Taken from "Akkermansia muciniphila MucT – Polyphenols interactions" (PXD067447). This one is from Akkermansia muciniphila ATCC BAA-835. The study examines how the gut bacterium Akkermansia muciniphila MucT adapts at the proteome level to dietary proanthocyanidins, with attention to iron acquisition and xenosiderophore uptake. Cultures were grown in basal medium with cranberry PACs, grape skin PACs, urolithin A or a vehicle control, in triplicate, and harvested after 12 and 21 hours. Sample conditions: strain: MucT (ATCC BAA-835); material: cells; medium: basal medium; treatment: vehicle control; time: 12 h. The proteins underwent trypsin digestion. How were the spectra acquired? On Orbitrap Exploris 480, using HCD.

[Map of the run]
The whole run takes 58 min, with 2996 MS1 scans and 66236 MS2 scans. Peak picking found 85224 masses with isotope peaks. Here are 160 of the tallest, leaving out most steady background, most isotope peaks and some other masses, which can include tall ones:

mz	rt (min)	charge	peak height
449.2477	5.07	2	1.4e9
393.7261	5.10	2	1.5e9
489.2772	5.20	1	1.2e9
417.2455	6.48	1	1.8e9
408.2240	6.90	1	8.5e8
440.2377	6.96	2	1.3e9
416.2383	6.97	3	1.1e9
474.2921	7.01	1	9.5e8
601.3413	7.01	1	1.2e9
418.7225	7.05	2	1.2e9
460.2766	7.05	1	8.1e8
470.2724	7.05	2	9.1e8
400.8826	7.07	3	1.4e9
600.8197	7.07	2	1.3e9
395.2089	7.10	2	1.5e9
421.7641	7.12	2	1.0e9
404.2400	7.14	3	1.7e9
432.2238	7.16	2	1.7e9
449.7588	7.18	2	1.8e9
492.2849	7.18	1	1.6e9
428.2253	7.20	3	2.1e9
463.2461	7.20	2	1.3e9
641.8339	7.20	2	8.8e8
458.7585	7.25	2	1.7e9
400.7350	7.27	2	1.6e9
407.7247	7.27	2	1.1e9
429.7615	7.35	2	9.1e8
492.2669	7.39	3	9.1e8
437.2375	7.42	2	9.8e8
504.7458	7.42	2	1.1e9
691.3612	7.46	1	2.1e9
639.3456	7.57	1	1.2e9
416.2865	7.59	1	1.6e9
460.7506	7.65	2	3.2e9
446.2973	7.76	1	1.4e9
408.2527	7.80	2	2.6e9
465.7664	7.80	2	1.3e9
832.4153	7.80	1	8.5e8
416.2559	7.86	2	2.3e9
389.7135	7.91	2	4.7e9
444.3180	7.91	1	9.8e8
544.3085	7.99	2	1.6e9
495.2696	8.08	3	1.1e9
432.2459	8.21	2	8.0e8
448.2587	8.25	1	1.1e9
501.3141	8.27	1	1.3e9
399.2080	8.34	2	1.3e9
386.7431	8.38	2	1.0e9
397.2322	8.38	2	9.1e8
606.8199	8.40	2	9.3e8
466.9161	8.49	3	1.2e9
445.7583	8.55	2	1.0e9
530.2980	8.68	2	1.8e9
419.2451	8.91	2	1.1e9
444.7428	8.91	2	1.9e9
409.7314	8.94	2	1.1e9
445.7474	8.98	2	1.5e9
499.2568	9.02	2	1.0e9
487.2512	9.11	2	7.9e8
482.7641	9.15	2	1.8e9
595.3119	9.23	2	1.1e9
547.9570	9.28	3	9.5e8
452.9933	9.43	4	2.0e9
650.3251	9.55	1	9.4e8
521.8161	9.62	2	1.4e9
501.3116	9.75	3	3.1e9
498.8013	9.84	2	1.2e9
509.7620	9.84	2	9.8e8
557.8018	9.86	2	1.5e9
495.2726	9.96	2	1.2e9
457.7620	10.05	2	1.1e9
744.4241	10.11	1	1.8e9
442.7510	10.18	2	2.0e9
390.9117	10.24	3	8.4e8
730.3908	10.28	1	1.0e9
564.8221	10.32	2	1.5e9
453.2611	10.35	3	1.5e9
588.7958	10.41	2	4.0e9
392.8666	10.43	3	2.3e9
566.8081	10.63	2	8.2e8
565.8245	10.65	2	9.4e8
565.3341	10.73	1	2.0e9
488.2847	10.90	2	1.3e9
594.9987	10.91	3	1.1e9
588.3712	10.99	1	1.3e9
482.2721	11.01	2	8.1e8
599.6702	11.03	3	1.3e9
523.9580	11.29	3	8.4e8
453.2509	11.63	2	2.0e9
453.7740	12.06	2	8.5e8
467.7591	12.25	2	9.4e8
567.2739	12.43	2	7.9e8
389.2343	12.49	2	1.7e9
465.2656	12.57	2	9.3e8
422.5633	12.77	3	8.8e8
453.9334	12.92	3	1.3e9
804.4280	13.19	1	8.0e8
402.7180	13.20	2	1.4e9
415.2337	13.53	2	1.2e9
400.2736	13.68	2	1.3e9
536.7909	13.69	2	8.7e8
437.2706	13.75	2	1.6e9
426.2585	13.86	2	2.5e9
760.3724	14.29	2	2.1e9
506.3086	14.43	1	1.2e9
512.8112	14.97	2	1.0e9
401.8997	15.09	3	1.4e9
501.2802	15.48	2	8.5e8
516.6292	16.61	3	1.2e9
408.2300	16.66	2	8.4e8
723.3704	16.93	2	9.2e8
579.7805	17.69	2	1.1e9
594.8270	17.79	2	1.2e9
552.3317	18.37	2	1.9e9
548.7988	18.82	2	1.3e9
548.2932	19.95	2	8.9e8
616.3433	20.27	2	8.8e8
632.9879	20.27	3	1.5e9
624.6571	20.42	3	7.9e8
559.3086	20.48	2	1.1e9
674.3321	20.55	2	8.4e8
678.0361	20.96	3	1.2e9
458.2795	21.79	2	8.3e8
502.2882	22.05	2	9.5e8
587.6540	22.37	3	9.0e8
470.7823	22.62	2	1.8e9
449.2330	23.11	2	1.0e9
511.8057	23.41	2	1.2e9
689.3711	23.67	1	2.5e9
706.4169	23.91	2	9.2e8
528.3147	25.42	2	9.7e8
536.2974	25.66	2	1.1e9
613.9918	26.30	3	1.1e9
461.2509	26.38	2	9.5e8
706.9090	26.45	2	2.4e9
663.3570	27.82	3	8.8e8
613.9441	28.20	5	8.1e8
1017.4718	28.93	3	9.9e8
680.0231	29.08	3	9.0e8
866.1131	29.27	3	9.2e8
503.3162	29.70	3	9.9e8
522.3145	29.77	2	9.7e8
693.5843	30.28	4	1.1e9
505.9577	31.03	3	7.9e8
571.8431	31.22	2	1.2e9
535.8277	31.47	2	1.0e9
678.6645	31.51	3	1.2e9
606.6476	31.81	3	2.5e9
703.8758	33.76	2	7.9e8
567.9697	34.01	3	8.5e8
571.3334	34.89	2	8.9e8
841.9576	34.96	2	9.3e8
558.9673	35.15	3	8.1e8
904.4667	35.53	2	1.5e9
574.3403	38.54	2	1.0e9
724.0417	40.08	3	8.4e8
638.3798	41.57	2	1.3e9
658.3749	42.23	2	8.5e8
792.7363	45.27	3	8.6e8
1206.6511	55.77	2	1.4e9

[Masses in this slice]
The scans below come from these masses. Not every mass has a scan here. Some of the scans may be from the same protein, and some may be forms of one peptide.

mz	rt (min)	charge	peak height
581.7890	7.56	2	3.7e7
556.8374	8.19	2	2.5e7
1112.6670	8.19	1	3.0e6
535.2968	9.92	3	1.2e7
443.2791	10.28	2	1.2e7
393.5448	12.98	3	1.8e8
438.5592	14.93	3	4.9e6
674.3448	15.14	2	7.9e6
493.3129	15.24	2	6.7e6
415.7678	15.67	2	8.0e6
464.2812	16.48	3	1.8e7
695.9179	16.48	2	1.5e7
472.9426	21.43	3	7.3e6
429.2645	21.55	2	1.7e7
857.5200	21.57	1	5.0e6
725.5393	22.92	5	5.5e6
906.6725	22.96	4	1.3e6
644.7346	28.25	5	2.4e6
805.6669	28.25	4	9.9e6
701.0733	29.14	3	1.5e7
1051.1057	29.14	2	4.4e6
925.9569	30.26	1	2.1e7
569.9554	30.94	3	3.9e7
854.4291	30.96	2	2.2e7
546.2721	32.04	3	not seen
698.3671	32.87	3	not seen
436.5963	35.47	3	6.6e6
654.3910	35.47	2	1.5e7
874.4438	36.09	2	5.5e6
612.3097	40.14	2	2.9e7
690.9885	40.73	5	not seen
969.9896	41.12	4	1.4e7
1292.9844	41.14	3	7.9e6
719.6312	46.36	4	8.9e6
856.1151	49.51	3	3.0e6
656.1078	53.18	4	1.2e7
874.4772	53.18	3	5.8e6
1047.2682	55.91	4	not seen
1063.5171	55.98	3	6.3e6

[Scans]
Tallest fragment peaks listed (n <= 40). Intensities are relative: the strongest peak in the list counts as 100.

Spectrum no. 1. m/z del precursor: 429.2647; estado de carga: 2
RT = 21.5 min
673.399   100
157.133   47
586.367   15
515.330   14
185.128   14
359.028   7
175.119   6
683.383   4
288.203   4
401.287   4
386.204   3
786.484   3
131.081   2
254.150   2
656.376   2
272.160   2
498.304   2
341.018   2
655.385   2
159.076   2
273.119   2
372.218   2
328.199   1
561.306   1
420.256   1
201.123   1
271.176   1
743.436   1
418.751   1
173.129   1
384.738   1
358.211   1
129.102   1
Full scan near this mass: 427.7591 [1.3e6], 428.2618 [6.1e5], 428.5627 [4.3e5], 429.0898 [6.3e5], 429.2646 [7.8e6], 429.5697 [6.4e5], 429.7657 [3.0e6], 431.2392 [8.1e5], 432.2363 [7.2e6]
Peptide candidates:
1) ALSANLIR (confidence 99%)
Peak annotations:
175.119  y1
288.203  y2
401.287  y3
515.330  y4
586.367  y5
673.399  y6
786.484  y7
185.128  b2
272.160  b3
271.176  y2-NH3
498.304  y4-NH3
655.385  y6-H2O
656.376  y6-NH3
328.199  y6-H2O^2
384.738  y7-H2O^2
254.150  b3-H2O
157.133  a2
420.256  p-H2O^2
131.081  int(SA-CO)
159.076  int(SA)
173.129  int(LS-CO)
201.123  int(LS)
273.119  int(SAN)
386.204  int(LSAN)

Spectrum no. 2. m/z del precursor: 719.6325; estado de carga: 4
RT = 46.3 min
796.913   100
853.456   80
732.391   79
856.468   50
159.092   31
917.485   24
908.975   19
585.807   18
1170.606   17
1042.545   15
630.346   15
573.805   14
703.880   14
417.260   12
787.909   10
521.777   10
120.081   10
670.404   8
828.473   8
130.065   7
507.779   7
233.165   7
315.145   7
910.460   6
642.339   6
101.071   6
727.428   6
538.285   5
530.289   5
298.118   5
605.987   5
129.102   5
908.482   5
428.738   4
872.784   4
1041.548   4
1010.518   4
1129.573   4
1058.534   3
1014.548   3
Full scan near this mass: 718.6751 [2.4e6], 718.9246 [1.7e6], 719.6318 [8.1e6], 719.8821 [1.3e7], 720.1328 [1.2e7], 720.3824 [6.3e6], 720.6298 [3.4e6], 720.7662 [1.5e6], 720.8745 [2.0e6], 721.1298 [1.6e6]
Peptide candidates:
1) FIRPGVGEWQIEGFLANEFISRGPR (confidence 99%)
Peak annotations:
538.285  y9^2
573.805  y10^2
630.346  y11^2
703.880  y12^2
732.391  y13^2
796.913  y14^2
853.456  y15^2
917.485  y16^2
1010.518  y17^2
417.260  b3
670.404  b6
727.428  b7
856.468  b8
428.738  b8^2
1042.545  b9
521.777  b9^2
1170.606  b10
585.807  b10^2
1058.534  y9-NH3
1129.573  y10-NH3
787.909  y14-H2O^2
908.482  y16-H2O^2
908.975  y16-NH3^2
233.165  a2
828.473  a8
1014.548  a9
315.145  int(WQ)
101.071  immonium Q
120.081  immonium F
159.092  immonium W

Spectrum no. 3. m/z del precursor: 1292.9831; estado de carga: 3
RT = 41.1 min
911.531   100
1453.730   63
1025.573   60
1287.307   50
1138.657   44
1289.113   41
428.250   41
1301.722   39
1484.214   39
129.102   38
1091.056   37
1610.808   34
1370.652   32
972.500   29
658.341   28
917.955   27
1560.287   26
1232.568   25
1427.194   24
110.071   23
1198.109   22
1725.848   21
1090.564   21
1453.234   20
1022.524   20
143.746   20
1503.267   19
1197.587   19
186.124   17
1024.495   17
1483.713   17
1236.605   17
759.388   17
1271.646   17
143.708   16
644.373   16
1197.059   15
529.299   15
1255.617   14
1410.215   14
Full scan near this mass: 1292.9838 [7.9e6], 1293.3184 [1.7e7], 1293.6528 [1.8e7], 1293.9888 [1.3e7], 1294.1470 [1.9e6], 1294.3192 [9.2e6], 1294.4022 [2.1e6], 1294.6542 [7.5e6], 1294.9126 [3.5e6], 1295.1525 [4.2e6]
Peptide candidates:
1) LGKETETNVSNYFTLHPDSEEALYLNPAVEVLQR (confidence 90%)
Peak annotations:
644.373  y5
911.531  y8
1025.573  y9
1138.657  y10
1301.722  y11
1453.234  y25^2
428.250  b4
529.299  b5
658.341  b6
759.388  b7
972.500  b9
1483.713  b13
917.955  b16^2
1287.307  p-NH3^3
186.124  int(GK)
110.071  immonium H
1453.730  y25^2 13C

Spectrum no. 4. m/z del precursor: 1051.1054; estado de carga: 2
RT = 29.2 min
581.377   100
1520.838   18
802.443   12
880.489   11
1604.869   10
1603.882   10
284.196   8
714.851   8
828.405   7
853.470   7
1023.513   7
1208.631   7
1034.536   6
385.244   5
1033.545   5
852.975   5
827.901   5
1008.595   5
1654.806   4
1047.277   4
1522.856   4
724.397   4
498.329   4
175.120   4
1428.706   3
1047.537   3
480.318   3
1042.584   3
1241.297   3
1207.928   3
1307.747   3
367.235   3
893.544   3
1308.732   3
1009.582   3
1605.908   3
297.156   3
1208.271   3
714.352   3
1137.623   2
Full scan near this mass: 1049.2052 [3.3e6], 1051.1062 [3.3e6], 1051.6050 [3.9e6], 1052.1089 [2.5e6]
Peptide candidates:
1) LGLITPAQVAEKPSDPPIVR (confidence 99%)
Peak annotations:
175.120  y1
581.377  y5
880.489  y8
1008.595  y9
1137.623  y10
1307.747  y12
1603.882  y15
802.443  y15^2
852.975  y16^2
284.196  b3
498.329  b5
893.544  b9
1520.838  b15
480.318  b5-H2O
1042.584  p-NH3^2
297.156  int(PAQ)
385.244  int(GLIT)
853.470  y16^2 13C

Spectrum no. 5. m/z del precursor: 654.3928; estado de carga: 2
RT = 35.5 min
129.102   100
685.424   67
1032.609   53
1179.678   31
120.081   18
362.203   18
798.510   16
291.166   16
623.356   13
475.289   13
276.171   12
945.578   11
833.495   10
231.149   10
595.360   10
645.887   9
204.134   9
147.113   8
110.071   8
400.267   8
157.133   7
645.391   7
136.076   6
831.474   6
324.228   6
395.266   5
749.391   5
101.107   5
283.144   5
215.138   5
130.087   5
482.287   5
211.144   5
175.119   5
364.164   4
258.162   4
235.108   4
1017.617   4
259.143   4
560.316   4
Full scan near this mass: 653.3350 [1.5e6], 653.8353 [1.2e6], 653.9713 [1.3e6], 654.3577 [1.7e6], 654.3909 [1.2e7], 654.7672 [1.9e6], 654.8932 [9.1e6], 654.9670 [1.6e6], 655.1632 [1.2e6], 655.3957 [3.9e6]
Peptide candidates:
1) KFSFLPIIASGK (confidence 99%)
Peak annotations:
147.113  y1
204.134  y2
291.166  y3
362.203  y4
475.289  y5
685.424  y7
798.510  y8
945.578  y9
1032.609  y10
1179.678  y11
276.171  b2
623.356  b5
833.495  b7
1017.617  b9
129.102  y1-H2O
130.087  y1-NH3
258.162  b2-H2O
259.143  b2-NH3
101.107  a1
595.360  a5
645.391  p-H2O^2
211.144  int(LP)
235.108  int(FS)
324.228  int(LPI)
395.266  int(PIIA)
120.081  immonium F
645.887  p-H2O^2 13C

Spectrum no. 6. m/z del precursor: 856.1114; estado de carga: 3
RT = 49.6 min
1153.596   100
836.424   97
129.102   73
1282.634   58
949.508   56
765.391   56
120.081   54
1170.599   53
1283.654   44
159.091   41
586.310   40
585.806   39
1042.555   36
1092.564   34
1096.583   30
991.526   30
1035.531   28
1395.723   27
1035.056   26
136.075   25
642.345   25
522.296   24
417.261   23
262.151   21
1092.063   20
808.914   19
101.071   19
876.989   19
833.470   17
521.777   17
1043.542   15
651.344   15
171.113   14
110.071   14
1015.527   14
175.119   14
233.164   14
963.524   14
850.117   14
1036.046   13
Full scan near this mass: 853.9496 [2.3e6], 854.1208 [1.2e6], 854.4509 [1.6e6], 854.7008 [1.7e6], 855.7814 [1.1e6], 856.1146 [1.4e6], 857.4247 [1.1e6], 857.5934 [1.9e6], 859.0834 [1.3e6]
Peptide candidates:
1) FIRPGVGEWQIEGFLANEFISR as its M+1 isotope (confidence 99%)
Peak annotations:
175.119  y1
262.151  y2
522.296  y4
651.344  y5
765.391  y6
836.424  y7
949.508  y8
1096.583  y9
1153.596  y10
1282.634  y11
1395.723  y12
417.261  b3
1042.555  b9
521.777  b9^2
1170.599  b10
585.806  b10^2
642.345  b11^2
808.914  b14^2
233.164  a2
101.071  immonium Q
120.081  immonium F
159.091  immonium W
586.310  b10^2 13C

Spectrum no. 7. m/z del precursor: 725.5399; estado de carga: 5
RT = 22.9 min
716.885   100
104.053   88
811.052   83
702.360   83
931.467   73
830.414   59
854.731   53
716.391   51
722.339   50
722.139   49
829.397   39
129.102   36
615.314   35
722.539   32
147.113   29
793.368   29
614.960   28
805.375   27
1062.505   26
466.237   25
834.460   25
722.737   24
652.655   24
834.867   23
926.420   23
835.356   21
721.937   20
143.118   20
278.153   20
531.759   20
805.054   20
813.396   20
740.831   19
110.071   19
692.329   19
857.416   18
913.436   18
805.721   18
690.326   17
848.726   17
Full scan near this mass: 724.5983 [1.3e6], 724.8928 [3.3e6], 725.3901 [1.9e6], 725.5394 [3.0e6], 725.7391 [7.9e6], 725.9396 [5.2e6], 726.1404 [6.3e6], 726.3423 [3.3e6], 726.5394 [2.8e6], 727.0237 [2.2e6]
Peptide candidates:
1) GLSHKHQSQNHEAMKEIGMTEGMMTQSSHLMK (confidence 90%)
Peak annotations:
147.113  y1
278.153  y2
702.360  y6
830.414  y7
931.467  y8
466.237  y8^2
1062.505  y9
531.759  y9^2
740.831  y13^2
834.867  y15^2
692.329  b12^2
793.368  b14^2
857.416  b15^2
614.960  b16^3
652.655  b17^3
811.052  b22^3
854.731  b23^3
129.102  y1-H2O
813.396  y7-NH3
143.118  a2
721.937  p-H2O^5
722.139  p-NH3^5
104.053  immonium M
110.071  immonium H
722.339  p-NH3^5 13C
722.539  p-NH3^5 13C2
722.737  p-NH3^5 13C3

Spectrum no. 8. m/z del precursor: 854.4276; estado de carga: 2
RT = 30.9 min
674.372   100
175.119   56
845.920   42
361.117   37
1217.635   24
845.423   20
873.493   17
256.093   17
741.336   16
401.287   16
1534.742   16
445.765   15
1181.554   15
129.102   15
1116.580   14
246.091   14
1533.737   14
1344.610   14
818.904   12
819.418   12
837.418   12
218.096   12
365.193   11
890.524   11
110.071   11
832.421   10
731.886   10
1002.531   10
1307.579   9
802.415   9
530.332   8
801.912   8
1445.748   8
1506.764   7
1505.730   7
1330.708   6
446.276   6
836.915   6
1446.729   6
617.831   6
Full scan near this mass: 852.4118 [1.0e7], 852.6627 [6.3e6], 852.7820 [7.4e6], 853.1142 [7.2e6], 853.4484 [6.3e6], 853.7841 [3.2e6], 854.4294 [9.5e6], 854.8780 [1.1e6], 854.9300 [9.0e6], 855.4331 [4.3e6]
Peptide candidates:
1) AC[Propionamide]DITNEGFRELLR (confidence 90%)
Peak annotations:
175.119  y1
401.287  y3
530.332  y4
890.524  y7
445.765  y7^2
617.831  y10^2
674.372  y11^2
731.886  y12^2
818.904  y13^2
246.091  b2
361.117  b3
1307.579  b11
1533.737  b13
873.493  y7-NH3
1002.531  y8-NH3
1116.580  y9-NH3
1217.635  y10-NH3
1330.708  y11-NH3
1445.748  y12-NH3
218.096  a2
845.423  p-H2O^2
845.920  p-NH3^2
1534.742  b13 13C

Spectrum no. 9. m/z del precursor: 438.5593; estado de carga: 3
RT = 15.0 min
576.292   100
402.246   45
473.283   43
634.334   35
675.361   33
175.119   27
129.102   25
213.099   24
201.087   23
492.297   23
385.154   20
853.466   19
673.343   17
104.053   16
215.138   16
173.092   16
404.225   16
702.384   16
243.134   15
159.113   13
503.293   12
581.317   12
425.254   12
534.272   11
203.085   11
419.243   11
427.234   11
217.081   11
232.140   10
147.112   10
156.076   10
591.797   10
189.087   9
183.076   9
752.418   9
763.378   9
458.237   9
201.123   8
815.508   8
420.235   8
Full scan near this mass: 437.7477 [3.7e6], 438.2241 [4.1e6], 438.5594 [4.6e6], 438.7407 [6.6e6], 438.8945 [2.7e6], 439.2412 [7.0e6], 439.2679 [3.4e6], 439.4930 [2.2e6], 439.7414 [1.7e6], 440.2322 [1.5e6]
Peptide candidates:
1) LDTMTNNHLVR (confidence 90%)
Peak annotations:
175.119  y1
752.418  y6
853.466  y7
427.234  y7^2
534.272  y9-H2O^2
591.797  y10-H2O^2
201.123  a2
104.053  immonium M

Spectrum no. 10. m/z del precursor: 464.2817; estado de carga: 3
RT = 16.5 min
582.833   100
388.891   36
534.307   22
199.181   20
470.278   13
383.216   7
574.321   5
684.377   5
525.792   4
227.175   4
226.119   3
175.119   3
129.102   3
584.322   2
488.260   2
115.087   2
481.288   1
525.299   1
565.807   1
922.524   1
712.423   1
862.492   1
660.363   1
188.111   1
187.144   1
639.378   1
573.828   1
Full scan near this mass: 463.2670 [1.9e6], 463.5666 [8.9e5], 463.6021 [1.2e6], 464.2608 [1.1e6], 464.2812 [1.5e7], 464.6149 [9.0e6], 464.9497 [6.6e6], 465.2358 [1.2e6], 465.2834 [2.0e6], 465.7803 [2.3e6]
Peptide candidates:
1) LIPQVRPVANQR (confidence 99%)
Peak annotations:
175.119  y1
488.260  y4
684.377  y6
470.278  y8^2
534.307  y9^2
582.833  y10^2
388.891  y10^3
639.378  y11^2
227.175  b2
922.524  y8-NH3
525.792  y9-NH3^2
574.321  y10-NH3^2
199.181  a2
226.119  int(PQ)
481.288  int(PQVR)

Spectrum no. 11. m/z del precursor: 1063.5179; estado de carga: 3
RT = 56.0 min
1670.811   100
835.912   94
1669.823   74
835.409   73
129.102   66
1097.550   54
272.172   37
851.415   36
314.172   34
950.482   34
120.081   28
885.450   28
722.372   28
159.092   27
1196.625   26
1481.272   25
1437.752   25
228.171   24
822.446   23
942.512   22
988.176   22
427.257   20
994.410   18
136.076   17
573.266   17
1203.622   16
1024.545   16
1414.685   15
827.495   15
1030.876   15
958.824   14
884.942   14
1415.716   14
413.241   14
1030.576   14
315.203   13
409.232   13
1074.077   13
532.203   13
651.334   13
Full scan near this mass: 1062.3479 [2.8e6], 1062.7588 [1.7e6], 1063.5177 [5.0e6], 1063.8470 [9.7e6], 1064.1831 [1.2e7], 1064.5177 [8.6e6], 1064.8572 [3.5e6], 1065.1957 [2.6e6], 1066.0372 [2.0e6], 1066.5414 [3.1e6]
Peptide candidates:
1) WTDEYDALLEALVPSASMVFVEANQHPR (confidence 90%)
Peak annotations:
272.172  y2
409.232  y3
651.334  y5
722.372  y6
851.415  y7
950.482  y8
1097.550  y9
1196.625  y10
1414.685  y12
1669.823  y15
835.409  y15^2
884.942  y16^2
532.203  b4
994.410  b8
314.172  int(LEA)
413.241  int(DALL)
427.257  int(ALLE)
120.081  immonium F
136.076  immonium Y
159.092  immonium W
835.912  y15^2 13C
885.450  y16^2 13C

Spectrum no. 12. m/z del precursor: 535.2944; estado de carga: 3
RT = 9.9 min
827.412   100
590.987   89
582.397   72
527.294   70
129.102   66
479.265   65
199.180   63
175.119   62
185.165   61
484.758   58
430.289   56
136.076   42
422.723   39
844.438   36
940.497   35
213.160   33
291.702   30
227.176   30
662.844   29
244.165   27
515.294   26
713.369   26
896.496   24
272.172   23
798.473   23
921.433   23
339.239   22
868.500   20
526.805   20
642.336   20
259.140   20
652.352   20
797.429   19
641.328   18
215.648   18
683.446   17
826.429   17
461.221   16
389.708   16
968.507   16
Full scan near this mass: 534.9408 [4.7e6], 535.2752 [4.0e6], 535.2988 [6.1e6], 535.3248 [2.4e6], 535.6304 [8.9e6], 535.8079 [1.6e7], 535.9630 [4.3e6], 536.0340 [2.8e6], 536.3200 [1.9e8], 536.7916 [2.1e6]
Peptide candidates:
1) KKEADYADTPLKPK (confidence 90%)
Peak annotations:
244.165  y2
582.397  y5
291.702  y5^2
683.446  y6
798.473  y7
129.102  b2^2
921.433  b8
461.221  b8^2
339.239  int(PLK)
136.076  immonium Y

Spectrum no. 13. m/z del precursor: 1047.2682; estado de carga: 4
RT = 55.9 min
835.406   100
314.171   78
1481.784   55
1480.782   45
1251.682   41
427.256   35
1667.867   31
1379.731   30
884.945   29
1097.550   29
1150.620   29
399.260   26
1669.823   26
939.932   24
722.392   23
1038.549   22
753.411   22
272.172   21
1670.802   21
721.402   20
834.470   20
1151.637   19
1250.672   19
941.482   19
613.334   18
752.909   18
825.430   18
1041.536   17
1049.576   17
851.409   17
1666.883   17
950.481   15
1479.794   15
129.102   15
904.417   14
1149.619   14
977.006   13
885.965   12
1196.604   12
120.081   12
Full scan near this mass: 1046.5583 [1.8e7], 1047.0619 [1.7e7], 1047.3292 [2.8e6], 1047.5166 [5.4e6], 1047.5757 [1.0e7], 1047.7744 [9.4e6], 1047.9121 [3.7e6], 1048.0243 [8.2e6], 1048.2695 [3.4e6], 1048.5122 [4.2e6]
Compared with scan 11, the neutral mass is about 997.51 Da heavier. Recurring here: that scan's y2, y7, y8, y9, y10, y15, y15^2 and y16^2.
Peptide candidates:
1) ELSGIQDVRWTDEYDALLEALVPSASMVFVEANQHPR (confidence 90%)
Peak annotations:
272.172  y2
851.409  y7
950.481  y8
1097.550  y9
1196.604  y10
1669.823  y15
835.406  y15^2
884.945  y16^2
941.482  y17^2
977.006  y18^2
1041.536  y19^2
904.417  b15^2
939.932  b16^2
120.081  immonium F
Apparently also in the isolation window: VVDIWTQTTDVIQAALYR, charge 2, m/z 1046.56; its peaks: b3 314.171, b4 427.256, b5 613.334, y6 721.402, y11 1250.672

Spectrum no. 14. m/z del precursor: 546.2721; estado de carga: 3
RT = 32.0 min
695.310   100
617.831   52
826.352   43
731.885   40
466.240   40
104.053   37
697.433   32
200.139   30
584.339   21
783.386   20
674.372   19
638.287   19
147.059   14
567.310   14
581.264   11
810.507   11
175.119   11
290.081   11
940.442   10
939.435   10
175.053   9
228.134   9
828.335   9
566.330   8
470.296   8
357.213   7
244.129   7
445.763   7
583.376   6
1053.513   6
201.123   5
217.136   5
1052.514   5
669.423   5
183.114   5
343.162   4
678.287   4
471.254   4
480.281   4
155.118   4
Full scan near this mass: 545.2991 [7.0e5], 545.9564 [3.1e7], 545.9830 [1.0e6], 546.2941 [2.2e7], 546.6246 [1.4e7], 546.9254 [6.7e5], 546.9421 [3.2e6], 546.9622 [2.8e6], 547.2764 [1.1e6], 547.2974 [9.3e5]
Against scan 8, this peptide measures about 71.05 Da lighter. Shared peaks include scan 8's y1, y7^2, y10^2, y11^2 and y12^2. Moved by the same mass, divided by the ion's charge: scan 8's y13^2 to 783.386.
Peptide candidates:
1) ACDITNEGFRELLR (confidence 90%)
Peak annotations:
175.119  y1
445.763  y7^2
567.310  y9^2
617.831  y10^2
674.372  y11^2
731.885  y12^2
783.386  y13^2
175.053  b2
290.081  b3
147.059  a2
Apparently also in the isolation window: NIDKLIIMGGDGSFR, charge 3, m/z 545.96; its peaks: b2 228.134, b3 343.162, y4 466.240, b4 471.254, y5 581.264, b5 584.339, y6 638.287, y7 695.310, b7 810.507, y8 826.352, y9 939.435, y10 1052.514

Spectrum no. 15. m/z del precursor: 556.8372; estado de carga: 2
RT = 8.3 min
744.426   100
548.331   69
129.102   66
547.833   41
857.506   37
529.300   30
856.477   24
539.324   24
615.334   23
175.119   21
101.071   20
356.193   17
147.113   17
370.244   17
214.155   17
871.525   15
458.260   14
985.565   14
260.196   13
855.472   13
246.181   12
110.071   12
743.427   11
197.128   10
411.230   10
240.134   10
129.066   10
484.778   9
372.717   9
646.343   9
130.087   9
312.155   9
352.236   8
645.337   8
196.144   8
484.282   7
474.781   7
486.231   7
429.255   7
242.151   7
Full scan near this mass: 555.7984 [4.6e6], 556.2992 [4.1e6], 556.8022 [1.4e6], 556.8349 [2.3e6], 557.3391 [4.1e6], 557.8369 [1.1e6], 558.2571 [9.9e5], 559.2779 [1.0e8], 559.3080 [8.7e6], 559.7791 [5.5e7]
Peptide candidates:
1) QIKKPEEIK (confidence 99%)
Peak annotations:
147.113  y1
260.196  y2
615.334  y5
743.427  y6
871.525  y7
242.151  b2
370.244  b3
129.102  y1-H2O
130.087  y1-NH3
352.236  b3-H2O
474.781  b8-H2O^2
101.071  a1
214.155  a2
547.833  p-H2O^2

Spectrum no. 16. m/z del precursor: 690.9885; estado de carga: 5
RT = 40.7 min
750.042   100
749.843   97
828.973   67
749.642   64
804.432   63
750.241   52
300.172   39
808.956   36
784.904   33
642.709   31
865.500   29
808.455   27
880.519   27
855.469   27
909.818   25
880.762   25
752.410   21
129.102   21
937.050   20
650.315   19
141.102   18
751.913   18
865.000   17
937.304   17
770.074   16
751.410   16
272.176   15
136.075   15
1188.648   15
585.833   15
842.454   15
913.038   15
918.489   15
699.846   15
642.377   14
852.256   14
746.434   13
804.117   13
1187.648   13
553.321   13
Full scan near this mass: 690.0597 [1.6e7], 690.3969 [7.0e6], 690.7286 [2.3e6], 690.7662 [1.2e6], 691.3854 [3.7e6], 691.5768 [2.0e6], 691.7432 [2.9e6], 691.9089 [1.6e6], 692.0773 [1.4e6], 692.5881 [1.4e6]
Peptide candidates:
1) SLTHLHHALDACVLGLIPYIIPAHHNGLLRR (confidence 60%)
Peak annotations:
865.500  y7
585.833  y10^2
642.377  y11^2
828.973  y14^2
650.315  b12^2
699.846  b13^2
784.904  b15^2
136.075  immonium Y

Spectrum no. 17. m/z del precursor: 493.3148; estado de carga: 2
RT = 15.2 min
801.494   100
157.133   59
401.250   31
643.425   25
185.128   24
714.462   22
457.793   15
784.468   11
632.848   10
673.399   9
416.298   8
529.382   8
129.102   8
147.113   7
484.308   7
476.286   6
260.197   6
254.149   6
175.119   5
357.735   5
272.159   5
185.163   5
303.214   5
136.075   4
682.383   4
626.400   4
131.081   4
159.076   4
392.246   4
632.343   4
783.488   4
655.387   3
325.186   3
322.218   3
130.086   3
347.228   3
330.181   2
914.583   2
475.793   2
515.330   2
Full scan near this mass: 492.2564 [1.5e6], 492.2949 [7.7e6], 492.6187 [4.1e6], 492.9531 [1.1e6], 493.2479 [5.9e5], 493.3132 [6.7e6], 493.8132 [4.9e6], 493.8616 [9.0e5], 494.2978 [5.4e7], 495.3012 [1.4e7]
Against scan 1, the neutral mass is about 128.10 Da heavier. Shared peaks include that scan's b2 and b3. Moved by the same mass: scan 1's y1 to 303.214 (y2 here), y2 to 416.298 (y3 here), y3 to 529.382 (y4 here), y4 to 643.425 (y5 here), y5 to 714.462 (y6 here).
Peptide candidates:
1) ALSANLIRK (confidence 90%)
Peak annotations:
147.113  y1
303.214  y2
416.298  y3
529.382  y4
643.425  y5
322.218  y5^2
714.462  y6
357.735  y6^2
801.494  y7
401.250  y7^2
914.583  y8
457.793  y8^2
185.128  b2
272.159  b3
129.102  y1-H2O
130.086  y1-NH3
626.400  y5-NH3
783.488  y7-H2O
784.468  y7-NH3
392.246  y7-H2O^2
254.149  b3-H2O
325.186  b4-H2O
157.133  a2
484.308  p-H2O^2
131.081  int(SA-CO)
159.076  int(SA)

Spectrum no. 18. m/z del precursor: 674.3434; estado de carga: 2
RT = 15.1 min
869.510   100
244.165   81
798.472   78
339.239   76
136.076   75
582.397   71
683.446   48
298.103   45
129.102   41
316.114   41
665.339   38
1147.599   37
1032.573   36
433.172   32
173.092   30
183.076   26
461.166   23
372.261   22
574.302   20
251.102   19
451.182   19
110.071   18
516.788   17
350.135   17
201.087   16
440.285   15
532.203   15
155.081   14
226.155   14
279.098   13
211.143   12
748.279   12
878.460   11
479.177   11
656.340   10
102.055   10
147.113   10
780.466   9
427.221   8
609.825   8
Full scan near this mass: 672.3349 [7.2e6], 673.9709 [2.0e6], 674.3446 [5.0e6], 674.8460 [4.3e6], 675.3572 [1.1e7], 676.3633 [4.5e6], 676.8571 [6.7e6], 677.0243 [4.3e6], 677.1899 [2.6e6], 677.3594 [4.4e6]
Against scan 12, this peptide measures about 256.19 Da lighter. Shared peaks include that scan's y2, y5, y6 and y7.
Peptide candidates:
1) EADYADTPLKPK (confidence 99%)
Peak annotations:
147.113  y1
244.165  y2
372.261  y3
582.397  y5
683.446  y6
798.472  y7
869.510  y8
1032.573  y9
516.788  y9^2
1147.599  y10
574.302  y10^2
609.825  y11^2
201.087  b2
316.114  b3
479.177  b4
129.102  y1-H2O
226.155  y2-H2O
780.466  y7-H2O
183.076  b2-H2O
298.103  b3-H2O
461.166  b4-H2O
532.203  b5-H2O
748.279  b7-H2O
102.055  a1
173.092  a2
451.182  a4
665.339  p-H2O^2
211.143  int(PL)
251.102  int(DY-CO)
279.098  int(DY)
339.239  int(PLK)
350.135  int(ADY)
427.221  int(DTPL)
440.285  int(TPLK)
136.076  immonium Y

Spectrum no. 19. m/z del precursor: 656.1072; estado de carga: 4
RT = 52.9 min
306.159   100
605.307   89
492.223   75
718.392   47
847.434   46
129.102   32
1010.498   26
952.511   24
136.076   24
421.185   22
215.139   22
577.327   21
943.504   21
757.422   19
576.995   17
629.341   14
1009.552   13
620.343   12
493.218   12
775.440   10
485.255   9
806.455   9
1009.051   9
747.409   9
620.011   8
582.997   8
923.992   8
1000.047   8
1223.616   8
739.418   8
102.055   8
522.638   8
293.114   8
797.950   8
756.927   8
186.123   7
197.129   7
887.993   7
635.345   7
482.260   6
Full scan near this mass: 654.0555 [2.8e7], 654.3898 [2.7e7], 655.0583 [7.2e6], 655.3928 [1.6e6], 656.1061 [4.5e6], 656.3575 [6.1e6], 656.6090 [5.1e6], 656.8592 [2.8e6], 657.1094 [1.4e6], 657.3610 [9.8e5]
Peptide candidates:
1) ELKEKFPDAVLKNVYEILADMR (confidence 90%)
Peak annotations:
306.159  y2
421.185  y3
492.223  y4
605.307  y5
718.392  y6
847.434  y7
1010.498  y8
1223.616  y10
923.992  y16^2
775.440  b6
756.927  b13^2
806.455  b14^2
887.993  b15^2
952.511  b16^2
635.345  b16^3
1009.051  b17^2
482.260  b4-H2O
757.422  b6-H2O
485.255  b8-H2O^2
797.950  b14-NH3^2
943.504  b16-H2O^2
1000.047  b17-H2O^2
102.055  a1
215.139  a2
293.114  int(YE)
136.076  immonium Y
1009.552  b17^2 13C

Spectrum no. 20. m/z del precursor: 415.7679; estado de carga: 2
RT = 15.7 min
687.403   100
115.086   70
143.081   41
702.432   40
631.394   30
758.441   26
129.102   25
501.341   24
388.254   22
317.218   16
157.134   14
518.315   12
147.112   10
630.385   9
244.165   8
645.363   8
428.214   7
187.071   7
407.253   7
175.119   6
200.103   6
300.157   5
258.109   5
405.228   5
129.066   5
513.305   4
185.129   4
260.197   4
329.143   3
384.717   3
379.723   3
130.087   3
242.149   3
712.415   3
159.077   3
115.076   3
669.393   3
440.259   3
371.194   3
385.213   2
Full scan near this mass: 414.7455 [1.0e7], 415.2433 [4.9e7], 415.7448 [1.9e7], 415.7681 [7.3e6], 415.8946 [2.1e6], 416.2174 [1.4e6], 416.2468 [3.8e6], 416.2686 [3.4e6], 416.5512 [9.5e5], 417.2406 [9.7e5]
Peptide candidates:
1) KALLMVR (confidence 99%)
Peak annotations:
175.119  y1
405.228  y3
518.315  y4
631.394  y5
702.432  y6
407.253  p-NH3^2
Apparently also in the isolation window: AAGEIAGLK, charge 2, m/z 415.24; its peaks: b2 143.081, y1 147.112, b3 200.103, y2 260.197, y3 317.218, b4 329.143, y4 388.254, y5 501.341, y6 630.385, y7 687.403, y8 758.441

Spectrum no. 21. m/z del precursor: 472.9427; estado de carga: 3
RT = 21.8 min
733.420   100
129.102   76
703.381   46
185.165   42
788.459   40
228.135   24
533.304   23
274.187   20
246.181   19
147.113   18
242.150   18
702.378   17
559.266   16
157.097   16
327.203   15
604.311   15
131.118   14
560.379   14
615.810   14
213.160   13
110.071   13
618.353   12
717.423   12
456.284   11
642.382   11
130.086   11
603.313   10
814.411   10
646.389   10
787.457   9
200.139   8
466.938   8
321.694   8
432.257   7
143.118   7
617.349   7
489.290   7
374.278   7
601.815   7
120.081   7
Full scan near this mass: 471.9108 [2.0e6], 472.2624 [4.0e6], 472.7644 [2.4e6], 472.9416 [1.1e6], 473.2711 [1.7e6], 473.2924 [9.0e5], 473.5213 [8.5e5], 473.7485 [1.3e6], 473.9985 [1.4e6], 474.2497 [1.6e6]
Peptide candidates:
1) ELKEKFPDAVLK (confidence 60%)
Peak annotations:
147.113  y1
642.382  y6
321.694  y6^2
129.102  y1-H2O
130.086  y1-NH3
466.938  p-H2O^3
120.081  immonium F
Apparently also in the isolation window: GVAVEEIVK, charge 2, m/z 472.28; its peaks: b2 157.097, b3 228.135, y2 246.181, b4 327.203, y5 617.349, y7 787.457

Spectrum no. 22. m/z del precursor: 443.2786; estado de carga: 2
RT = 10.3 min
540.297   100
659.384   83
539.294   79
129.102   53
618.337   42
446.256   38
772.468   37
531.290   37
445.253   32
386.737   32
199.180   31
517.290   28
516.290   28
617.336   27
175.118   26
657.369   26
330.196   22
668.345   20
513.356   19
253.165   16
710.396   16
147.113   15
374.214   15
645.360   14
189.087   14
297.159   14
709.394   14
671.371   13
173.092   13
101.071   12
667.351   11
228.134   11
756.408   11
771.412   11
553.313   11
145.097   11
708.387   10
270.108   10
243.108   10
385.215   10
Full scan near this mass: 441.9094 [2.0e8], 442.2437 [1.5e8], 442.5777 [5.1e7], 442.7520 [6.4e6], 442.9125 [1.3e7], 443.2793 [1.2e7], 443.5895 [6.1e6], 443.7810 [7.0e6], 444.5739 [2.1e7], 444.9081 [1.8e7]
Peptide candidates:
1) ILKENLR (confidence 75%)
Peak annotations:
175.118  y1
531.290  y4
659.384  y5
330.196  y5^2
772.468  y6
386.737  y6^2
385.215  y3-NH3
199.180  a2
Apparently also in the isolation window: LRPGDPATAAQAR, charge 3, m/z 441.91; its peaks: y3 374.214, y4 445.253, y5 516.290, b5 539.294, y6 617.336

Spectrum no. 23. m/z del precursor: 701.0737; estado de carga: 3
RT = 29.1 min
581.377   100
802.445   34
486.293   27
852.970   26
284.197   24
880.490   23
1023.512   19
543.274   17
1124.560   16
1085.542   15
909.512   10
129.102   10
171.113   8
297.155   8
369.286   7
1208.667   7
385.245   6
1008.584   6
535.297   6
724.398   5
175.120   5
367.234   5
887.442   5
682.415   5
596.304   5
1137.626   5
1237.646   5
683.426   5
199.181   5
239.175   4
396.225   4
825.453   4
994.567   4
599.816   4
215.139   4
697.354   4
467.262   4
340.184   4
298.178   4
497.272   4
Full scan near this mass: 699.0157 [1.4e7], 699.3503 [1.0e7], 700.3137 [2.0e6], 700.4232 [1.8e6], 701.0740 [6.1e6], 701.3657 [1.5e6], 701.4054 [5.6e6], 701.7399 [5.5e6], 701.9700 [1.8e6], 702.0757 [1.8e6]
Same neutral mass as scan 4, in a different charge state and at about the same time. The peaks in common include that scan's b3, y1, y5, y8, y9, y10, y15^2 and y16^2.
Peptide candidates:
1) LGLITPAQVAEKPSDPPIVR (confidence 99%)
Peak annotations:
175.120  y1
581.377  y5
880.490  y8
1008.584  y9
1137.626  y10
1208.667  y11
802.445  y15^2
852.970  y16^2
909.512  y17^2
994.567  y19^2
171.113  b2
284.197  b3
215.139  int(IT)
297.155  int(PAQ)
385.245  int(GLIT)
396.225  int(PAQV)
467.262  int(PAQVA)
596.304  int(PAQVAE)

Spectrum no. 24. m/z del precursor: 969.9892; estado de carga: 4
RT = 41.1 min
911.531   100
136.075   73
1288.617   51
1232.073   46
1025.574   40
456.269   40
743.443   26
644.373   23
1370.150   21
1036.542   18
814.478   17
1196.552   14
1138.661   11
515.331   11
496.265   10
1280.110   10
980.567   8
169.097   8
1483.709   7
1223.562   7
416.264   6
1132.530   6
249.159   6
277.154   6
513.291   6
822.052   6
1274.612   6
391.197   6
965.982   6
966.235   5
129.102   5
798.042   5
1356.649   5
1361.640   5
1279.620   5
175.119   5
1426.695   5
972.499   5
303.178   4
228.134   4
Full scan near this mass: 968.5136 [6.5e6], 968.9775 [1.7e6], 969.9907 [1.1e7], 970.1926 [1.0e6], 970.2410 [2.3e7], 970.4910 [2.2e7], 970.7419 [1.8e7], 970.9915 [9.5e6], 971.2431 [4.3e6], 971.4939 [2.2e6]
The same neutral mass as scan 3, at another charge and at about the same time. Recurring here: that scan's b9, b13, y5, y8, y9 and y10.
Peptide candidates:
1) LGKETETNVSNYFTLHPDSEEALYLNPAVEVLQR (confidence 90%)
Peak annotations:
175.119  y1
303.178  y2
416.264  y3
515.331  y4
644.373  y5
743.443  y6
814.478  y7
911.531  y8
456.269  y8^2
1025.574  y9
513.291  y9^2
1138.661  y10
972.499  b9
1483.709  b13
1196.552  b21^2
798.042  b21^3
1232.073  b22^2
1288.617  b23^2
1370.150  b24^2
1426.695  b25^2
1223.562  b22-NH3^2
1280.110  b23-NH3^2
1361.640  b24-NH3^2
169.097  int(PA)
228.134  int(LN)
249.159  int(LY-CO)
277.154  int(LY)
391.197  int(YLN)
136.075  immonium Y

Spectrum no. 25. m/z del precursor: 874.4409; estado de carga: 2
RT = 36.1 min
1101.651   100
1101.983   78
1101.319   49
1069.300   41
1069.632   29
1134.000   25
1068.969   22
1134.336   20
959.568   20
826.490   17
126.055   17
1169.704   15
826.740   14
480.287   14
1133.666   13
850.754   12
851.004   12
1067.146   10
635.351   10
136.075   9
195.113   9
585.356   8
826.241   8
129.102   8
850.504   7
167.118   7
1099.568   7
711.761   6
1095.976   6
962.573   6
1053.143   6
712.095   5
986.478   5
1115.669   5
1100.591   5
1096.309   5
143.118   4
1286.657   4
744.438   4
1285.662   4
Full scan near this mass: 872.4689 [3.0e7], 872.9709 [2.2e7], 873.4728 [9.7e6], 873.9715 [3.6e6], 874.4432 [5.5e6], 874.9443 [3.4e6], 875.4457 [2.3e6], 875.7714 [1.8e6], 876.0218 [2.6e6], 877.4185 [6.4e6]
Peptide candidates:
1) AVYESVLNMMTYAKK (confidence 60%)
Peak annotations:
986.478  y8
1099.568  y9
1285.662  y11
129.102  y1-H2O
143.118  a2
136.075  immonium Y
1286.657  y11 13C

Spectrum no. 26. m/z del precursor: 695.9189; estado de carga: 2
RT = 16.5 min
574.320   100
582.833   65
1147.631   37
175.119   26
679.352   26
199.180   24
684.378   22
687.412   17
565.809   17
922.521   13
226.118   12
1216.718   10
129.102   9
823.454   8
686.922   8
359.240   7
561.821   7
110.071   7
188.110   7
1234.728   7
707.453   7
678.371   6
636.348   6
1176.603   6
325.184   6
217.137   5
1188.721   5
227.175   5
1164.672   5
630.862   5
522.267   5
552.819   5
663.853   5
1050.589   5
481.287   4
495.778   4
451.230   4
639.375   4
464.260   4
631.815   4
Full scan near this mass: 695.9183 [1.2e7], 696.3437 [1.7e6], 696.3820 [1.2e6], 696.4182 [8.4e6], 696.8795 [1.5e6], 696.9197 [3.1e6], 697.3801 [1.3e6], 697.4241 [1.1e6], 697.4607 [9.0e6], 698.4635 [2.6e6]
The same neutral mass as scan 10, in a different charge state and at about the same time. Recurring here: that scan's b2, y1, y6, y10^2 and y11^2.
Peptide candidates:
1) LIPQVRPVANQR (confidence 90%)
Peak annotations:
175.119  y1
684.378  y6
582.833  y10^2
639.375  y11^2
227.175  b2
707.453  b6
1216.718  b11
823.454  y7-NH3
922.521  y8-NH3
1050.589  y9-NH3
1147.631  y10-NH3
574.320  y10-NH3^2
630.862  y11-NH3^2
199.180  a2
1188.721  a11
226.118  int(PQ)
325.184  int(PQV)
481.287  int(PQVR)

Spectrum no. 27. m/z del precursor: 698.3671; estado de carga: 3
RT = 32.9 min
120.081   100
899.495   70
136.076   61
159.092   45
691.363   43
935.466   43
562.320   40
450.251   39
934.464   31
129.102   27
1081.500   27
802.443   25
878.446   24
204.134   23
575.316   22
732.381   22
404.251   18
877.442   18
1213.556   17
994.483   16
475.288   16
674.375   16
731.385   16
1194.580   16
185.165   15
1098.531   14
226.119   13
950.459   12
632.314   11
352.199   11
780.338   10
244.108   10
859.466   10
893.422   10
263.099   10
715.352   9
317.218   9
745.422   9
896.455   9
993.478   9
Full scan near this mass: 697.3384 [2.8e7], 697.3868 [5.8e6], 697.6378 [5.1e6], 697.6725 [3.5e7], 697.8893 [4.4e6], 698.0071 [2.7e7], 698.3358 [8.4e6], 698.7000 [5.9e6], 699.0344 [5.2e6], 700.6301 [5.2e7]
Peptide candidates:
1) TSLPDAHIDMIPGAVTAEVR (confidence 90%)
Peak annotations:
575.316  y5
745.422  y7
802.443  y8
899.495  y9
450.251  y9^2
896.455  y17^2
950.459  b9
1081.500  b10
1194.580  b11
226.119  int(PGA)
Apparently also in the isolation window: FNKQNVFDYGWESASLGK, charge 3, m/z 697.34; its peaks: y2 204.134, y3 317.218, y4 404.251, y5 475.288, y6 562.320, b5 632.314, y7 691.363, b6 731.385, y8 877.442, y9 934.464, b8 993.478

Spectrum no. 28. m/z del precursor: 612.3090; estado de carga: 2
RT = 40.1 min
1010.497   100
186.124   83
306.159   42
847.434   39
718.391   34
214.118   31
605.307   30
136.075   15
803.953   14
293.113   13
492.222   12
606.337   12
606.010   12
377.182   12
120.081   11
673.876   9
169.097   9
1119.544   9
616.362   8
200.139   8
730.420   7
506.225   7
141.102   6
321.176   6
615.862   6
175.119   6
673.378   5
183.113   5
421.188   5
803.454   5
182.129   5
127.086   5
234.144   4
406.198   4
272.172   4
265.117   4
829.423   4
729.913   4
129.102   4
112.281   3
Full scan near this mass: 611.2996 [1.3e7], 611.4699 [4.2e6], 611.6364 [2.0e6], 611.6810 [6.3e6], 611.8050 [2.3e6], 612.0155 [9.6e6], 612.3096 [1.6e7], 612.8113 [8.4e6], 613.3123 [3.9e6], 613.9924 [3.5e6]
Compared with scan 19, this peptide measures about 1397.80 Da lighter. Shared peaks include that scan's y2, y3, y4, y5, y6, y7 and y8.
Peptide candidates:
1) NVYEILADMR (confidence 99%)
Peak annotations:
175.119  y1
306.159  y2
421.188  y3
492.222  y4
605.307  y5
718.391  y6
847.434  y7
1010.497  y8
214.118  b2
377.182  b3
506.225  b4
829.423  y7-H2O
186.124  a2
265.117  int(YE-CO)
293.113  int(YE)
406.198  int(YEI)
136.075  immonium Y

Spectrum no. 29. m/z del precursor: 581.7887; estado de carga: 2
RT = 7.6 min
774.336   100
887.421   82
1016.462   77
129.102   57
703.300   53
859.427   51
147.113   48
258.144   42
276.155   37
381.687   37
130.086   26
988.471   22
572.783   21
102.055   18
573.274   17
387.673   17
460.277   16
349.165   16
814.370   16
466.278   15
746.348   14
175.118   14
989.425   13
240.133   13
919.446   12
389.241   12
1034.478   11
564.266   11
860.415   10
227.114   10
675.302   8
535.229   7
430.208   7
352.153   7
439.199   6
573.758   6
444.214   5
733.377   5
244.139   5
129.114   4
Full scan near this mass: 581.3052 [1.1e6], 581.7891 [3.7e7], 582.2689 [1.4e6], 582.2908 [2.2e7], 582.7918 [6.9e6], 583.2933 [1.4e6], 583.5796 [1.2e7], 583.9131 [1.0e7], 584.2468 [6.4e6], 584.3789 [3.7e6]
Peptide candidates:
1) SRGESGEALEK (confidence 99%)
Peak annotations:
147.113  y1
276.155  y2
389.241  y3
460.277  y4
733.377  y7
244.139  b2
430.208  b4
703.300  b7
352.153  b7^2
774.336  b8
387.673  b8^2
887.421  b9
444.214  b9^2
1016.462  b10
129.102  y1-H2O
130.086  y1-NH3
258.144  y2-H2O
227.114  b2-NH3
675.302  a7
859.427  a9
988.471  a10
572.783  p-H2O^2
573.274  p-NH3^2
102.055  immonium E
129.114  immonium R

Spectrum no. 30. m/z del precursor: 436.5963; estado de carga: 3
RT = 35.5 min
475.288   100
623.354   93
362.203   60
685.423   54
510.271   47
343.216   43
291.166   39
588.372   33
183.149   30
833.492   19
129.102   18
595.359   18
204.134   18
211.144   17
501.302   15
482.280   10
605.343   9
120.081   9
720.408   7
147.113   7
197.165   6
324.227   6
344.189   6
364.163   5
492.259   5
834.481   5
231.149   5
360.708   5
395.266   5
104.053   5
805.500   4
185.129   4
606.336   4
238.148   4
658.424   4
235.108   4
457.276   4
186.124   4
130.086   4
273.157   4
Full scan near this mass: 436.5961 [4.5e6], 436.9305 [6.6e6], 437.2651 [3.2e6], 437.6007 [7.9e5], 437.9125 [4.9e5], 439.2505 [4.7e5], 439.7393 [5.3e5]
The same neutral mass as scan 5, in a different charge state and at about the same time. Recurring here: that scan's b5, b7, y1, y2, y3, y4, y5 and y7.
Peptide candidates:
1) KFSFLPIIASGK (confidence 99%)
Peak annotations:
147.113  y1
204.134  y2
291.166  y3
362.203  y4
475.288  y5
238.148  y5^2
588.372  y6
685.423  y7
343.216  y7^2
510.271  b4
623.354  b5
720.408  b6
360.708  b6^2
833.492  b7
129.102  y1-H2O
130.086  y1-NH3
186.124  y2-H2O
273.157  y3-H2O
344.189  y4-H2O
457.276  y5-H2O
492.259  b4-H2O
605.343  b5-H2O
595.359  a5
805.500  a7
183.149  int(LP-CO)
185.129  int(IA)
211.144  int(LP)
235.108  int(FS)
324.227  int(LPI)
395.266  int(PIIA)
120.081  immonium F

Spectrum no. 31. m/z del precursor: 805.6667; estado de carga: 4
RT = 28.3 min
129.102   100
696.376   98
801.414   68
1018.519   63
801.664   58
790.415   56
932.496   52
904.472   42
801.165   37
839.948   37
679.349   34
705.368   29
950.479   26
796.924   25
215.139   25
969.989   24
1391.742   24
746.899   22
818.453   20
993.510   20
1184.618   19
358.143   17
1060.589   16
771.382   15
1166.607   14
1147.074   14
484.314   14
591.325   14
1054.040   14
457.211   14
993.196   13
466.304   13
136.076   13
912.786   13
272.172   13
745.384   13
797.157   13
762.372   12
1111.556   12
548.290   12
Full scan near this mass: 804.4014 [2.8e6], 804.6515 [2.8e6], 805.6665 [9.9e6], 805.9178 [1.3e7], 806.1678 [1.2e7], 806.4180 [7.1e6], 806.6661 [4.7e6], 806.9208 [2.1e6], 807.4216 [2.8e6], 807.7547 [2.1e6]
Peptide candidates:
1) ELKLEEGKADAPMEVSTPAYKNLNTAFPR (confidence 99%)
Peak annotations:
272.172  y2
591.325  y5
705.368  y6
818.453  y7
932.496  y8
1060.589  y9
1391.742  y12
696.376  y12^2
746.899  y13^2
790.415  y14^2
839.948  y15^2
904.472  y16^2
969.989  y17^2
1018.519  y18^2
679.349  y18^3
1054.040  y19^2
1111.556  y20^2
1147.074  y21^2
912.786  y25^3
950.479  y26^3
484.314  b4
1184.618  b11
771.382  b14^2
466.304  b4-H2O
548.290  b10-H2O^2
1166.607  b11-H2O
762.372  b14-H2O^2
215.139  a2
801.165  p-H2O^4
358.143  int(PME)
457.211  int(PMEV)
136.076  immonium Y
801.414  p-H2O^4 13C
801.664  p-H2O^4 13C2

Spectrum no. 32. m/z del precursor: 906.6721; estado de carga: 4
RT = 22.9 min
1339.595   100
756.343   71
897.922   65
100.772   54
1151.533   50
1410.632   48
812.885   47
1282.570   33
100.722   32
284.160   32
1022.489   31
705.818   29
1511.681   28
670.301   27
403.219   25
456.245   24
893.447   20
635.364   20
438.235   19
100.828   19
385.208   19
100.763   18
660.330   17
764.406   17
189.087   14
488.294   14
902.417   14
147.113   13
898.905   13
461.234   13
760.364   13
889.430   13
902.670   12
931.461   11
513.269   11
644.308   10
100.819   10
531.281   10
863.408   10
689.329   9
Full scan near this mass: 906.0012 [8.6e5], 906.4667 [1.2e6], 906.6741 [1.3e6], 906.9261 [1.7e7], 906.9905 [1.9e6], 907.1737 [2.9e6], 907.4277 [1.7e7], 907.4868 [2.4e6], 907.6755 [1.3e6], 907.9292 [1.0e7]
Peptide candidates:
1) GLSHKHQSQNHEAMKEIGMTEGMMTQSSHLMK (confidence 60%)
Peak annotations:
147.113  y1
931.461  y8
438.235  b8^2
902.417  p-NH3^4
902.670  p-NH3^4 13C

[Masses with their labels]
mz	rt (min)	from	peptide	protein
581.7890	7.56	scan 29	SRGESGEALEK	HNH Cas9-type domain-containing protein (B2UP49)
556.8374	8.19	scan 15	QIKKPEEIK	Xaa-Pro aminopeptidase (B2UR47)
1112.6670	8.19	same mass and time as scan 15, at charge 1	QIKKPEEIK	Xaa-Pro aminopeptidase (B2UR47)
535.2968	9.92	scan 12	KKEADYADTPLKPK	HNH Cas9-type domain-containing protein (B2UP49)
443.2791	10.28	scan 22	ILKENLR (uncertain)	HNH Cas9-type domain-containing protein (B2UP49), if the peptide is right
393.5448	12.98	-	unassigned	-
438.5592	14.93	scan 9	LDTMTNNHLVR	HNH Cas9-type domain-containing protein (B2UP49)
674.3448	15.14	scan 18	EADYADTPLKPK	HNH Cas9-type domain-containing protein (B2UP49)
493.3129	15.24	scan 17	ALSANLIRK	HNH Cas9-type domain-containing protein (B2UP49)
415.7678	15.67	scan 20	KALLMVR	HNH Cas9-type domain-containing protein (B2UP49)
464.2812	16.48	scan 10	LIPQVRPVANQR	HNH Cas9-type domain-containing protein (B2UP49)
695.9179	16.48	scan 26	LIPQVRPVANQR	HNH Cas9-type domain-containing protein (B2UP49)
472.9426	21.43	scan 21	ELKEKFPDAVLK (uncertain)	Xaa-Pro aminopeptidase (B2UR47), if the peptide is right
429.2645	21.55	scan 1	ALSANLIR	HNH Cas9-type domain-containing protein (B2UP49)
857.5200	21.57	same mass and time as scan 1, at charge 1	ALSANLIR	HNH Cas9-type domain-containing protein (B2UP49)
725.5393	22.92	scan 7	GLSHKHQSQNHEAMKEIGMTEGMMTQSSHLMK	HNH Cas9-type domain-containing protein (B2UP49)
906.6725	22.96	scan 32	GLSHKHQSQNHEAMKEIGMTEGMMTQSSHLMK (uncertain)	HNH Cas9-type domain-containing protein (B2UP49), if the peptide is right
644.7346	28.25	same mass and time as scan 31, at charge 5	ELKLEEGKADAPMEVSTPAYKNLNTAFPR	HNH Cas9-type domain-containing protein (B2UP49)
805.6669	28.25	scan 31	ELKLEEGKADAPMEVSTPAYKNLNTAFPR	HNH Cas9-type domain-containing protein (B2UP49)
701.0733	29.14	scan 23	LGLITPAQVAEKPSDPPIVR	Xaa-Pro aminopeptidase (B2UR47)
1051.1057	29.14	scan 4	LGLITPAQVAEKPSDPPIVR	Xaa-Pro aminopeptidase (B2UR47)
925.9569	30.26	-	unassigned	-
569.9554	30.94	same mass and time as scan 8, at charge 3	AC[Propionamide]DITNEGFRELLR	Xaa-Pro aminopeptidase (B2UR47)
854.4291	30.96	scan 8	AC[Propionamide]DITNEGFRELLR	Xaa-Pro aminopeptidase (B2UR47)
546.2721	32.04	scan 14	ACDITNEGFRELLR	Xaa-Pro aminopeptidase (B2UR47)
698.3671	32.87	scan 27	TSLPDAHIDMIPGAVTAEVR	HNH Cas9-type domain-containing protein (B2UP49)
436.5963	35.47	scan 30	KFSFLPIIASGK	Xaa-Pro aminopeptidase (B2UR47)
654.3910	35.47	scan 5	KFSFLPIIASGK	Xaa-Pro aminopeptidase (B2UR47)
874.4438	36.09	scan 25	AVYESVLNMMTYAKK (uncertain)	Xaa-Pro aminopeptidase (B2UR47), if the peptide is right
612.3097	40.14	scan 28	NVYEILADMR	Xaa-Pro aminopeptidase (B2UR47)
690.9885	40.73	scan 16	SLTHLHHALDACVLGLIPYIIPAHHNGLLRR (uncertain)	HNH Cas9-type domain-containing protein (B2UP49), if the peptide is right
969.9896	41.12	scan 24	LGKETETNVSNYFTLHPDSEEALYLNPAVEVLQR	HNH Cas9-type domain-containing protein (B2UP49)
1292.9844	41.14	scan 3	LGKETETNVSNYFTLHPDSEEALYLNPAVEVLQR	HNH Cas9-type domain-containing protein (B2UP49)
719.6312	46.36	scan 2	FIRPGVGEWQIEGFLANEFISRGPR	Xaa-Pro aminopeptidase (B2UR47)
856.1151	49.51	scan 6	FIRPGVGEWQIEGFLANEFISR as its M+1 isotope	Xaa-Pro aminopeptidase (B2UR47)
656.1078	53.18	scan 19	ELKEKFPDAVLKNVYEILADMR	Xaa-Pro aminopeptidase (B2UR47)
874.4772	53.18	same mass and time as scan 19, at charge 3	ELKEKFPDAVLKNVYEILADMR	Xaa-Pro aminopeptidase (B2UR47)
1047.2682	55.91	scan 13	ELSGIQDVRWTDEYDALLEALVPSASMVFVEANQHPR	Xaa-Pro aminopeptidase (B2UR47)
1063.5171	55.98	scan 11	WTDEYDALLEALVPSASMVFVEANQHPR	Xaa-Pro aminopeptidase (B2UR47)

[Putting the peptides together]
- Scans 1, 3, 7, 9, 10, 12, 17, 18, 20, 24, 26, 27, 29 and 31: 12 peptides of HNH Cas9-type domain-containing protein (Amuc_2010, B2UP49). These scans cover residues 171-199, 363-396, 432-442, 450-463, 529-539, 612-620, 731-769, 777-796 and 868-879 of its 1101 residues. Scans 16, 22 and 32 may belong here too.
- Scans 2, 4, 5, 6, 8, 11, 13, 14, 15, 19, 23, 28 and 30: 10 peptides of Xaa-Pro aminopeptidase (Amuc_1106, B2UR47). These scans cover residues 102-138, 153-183, 188-238 and 329-348 of its 427 residues. Scans 21 and 25 may belong here too.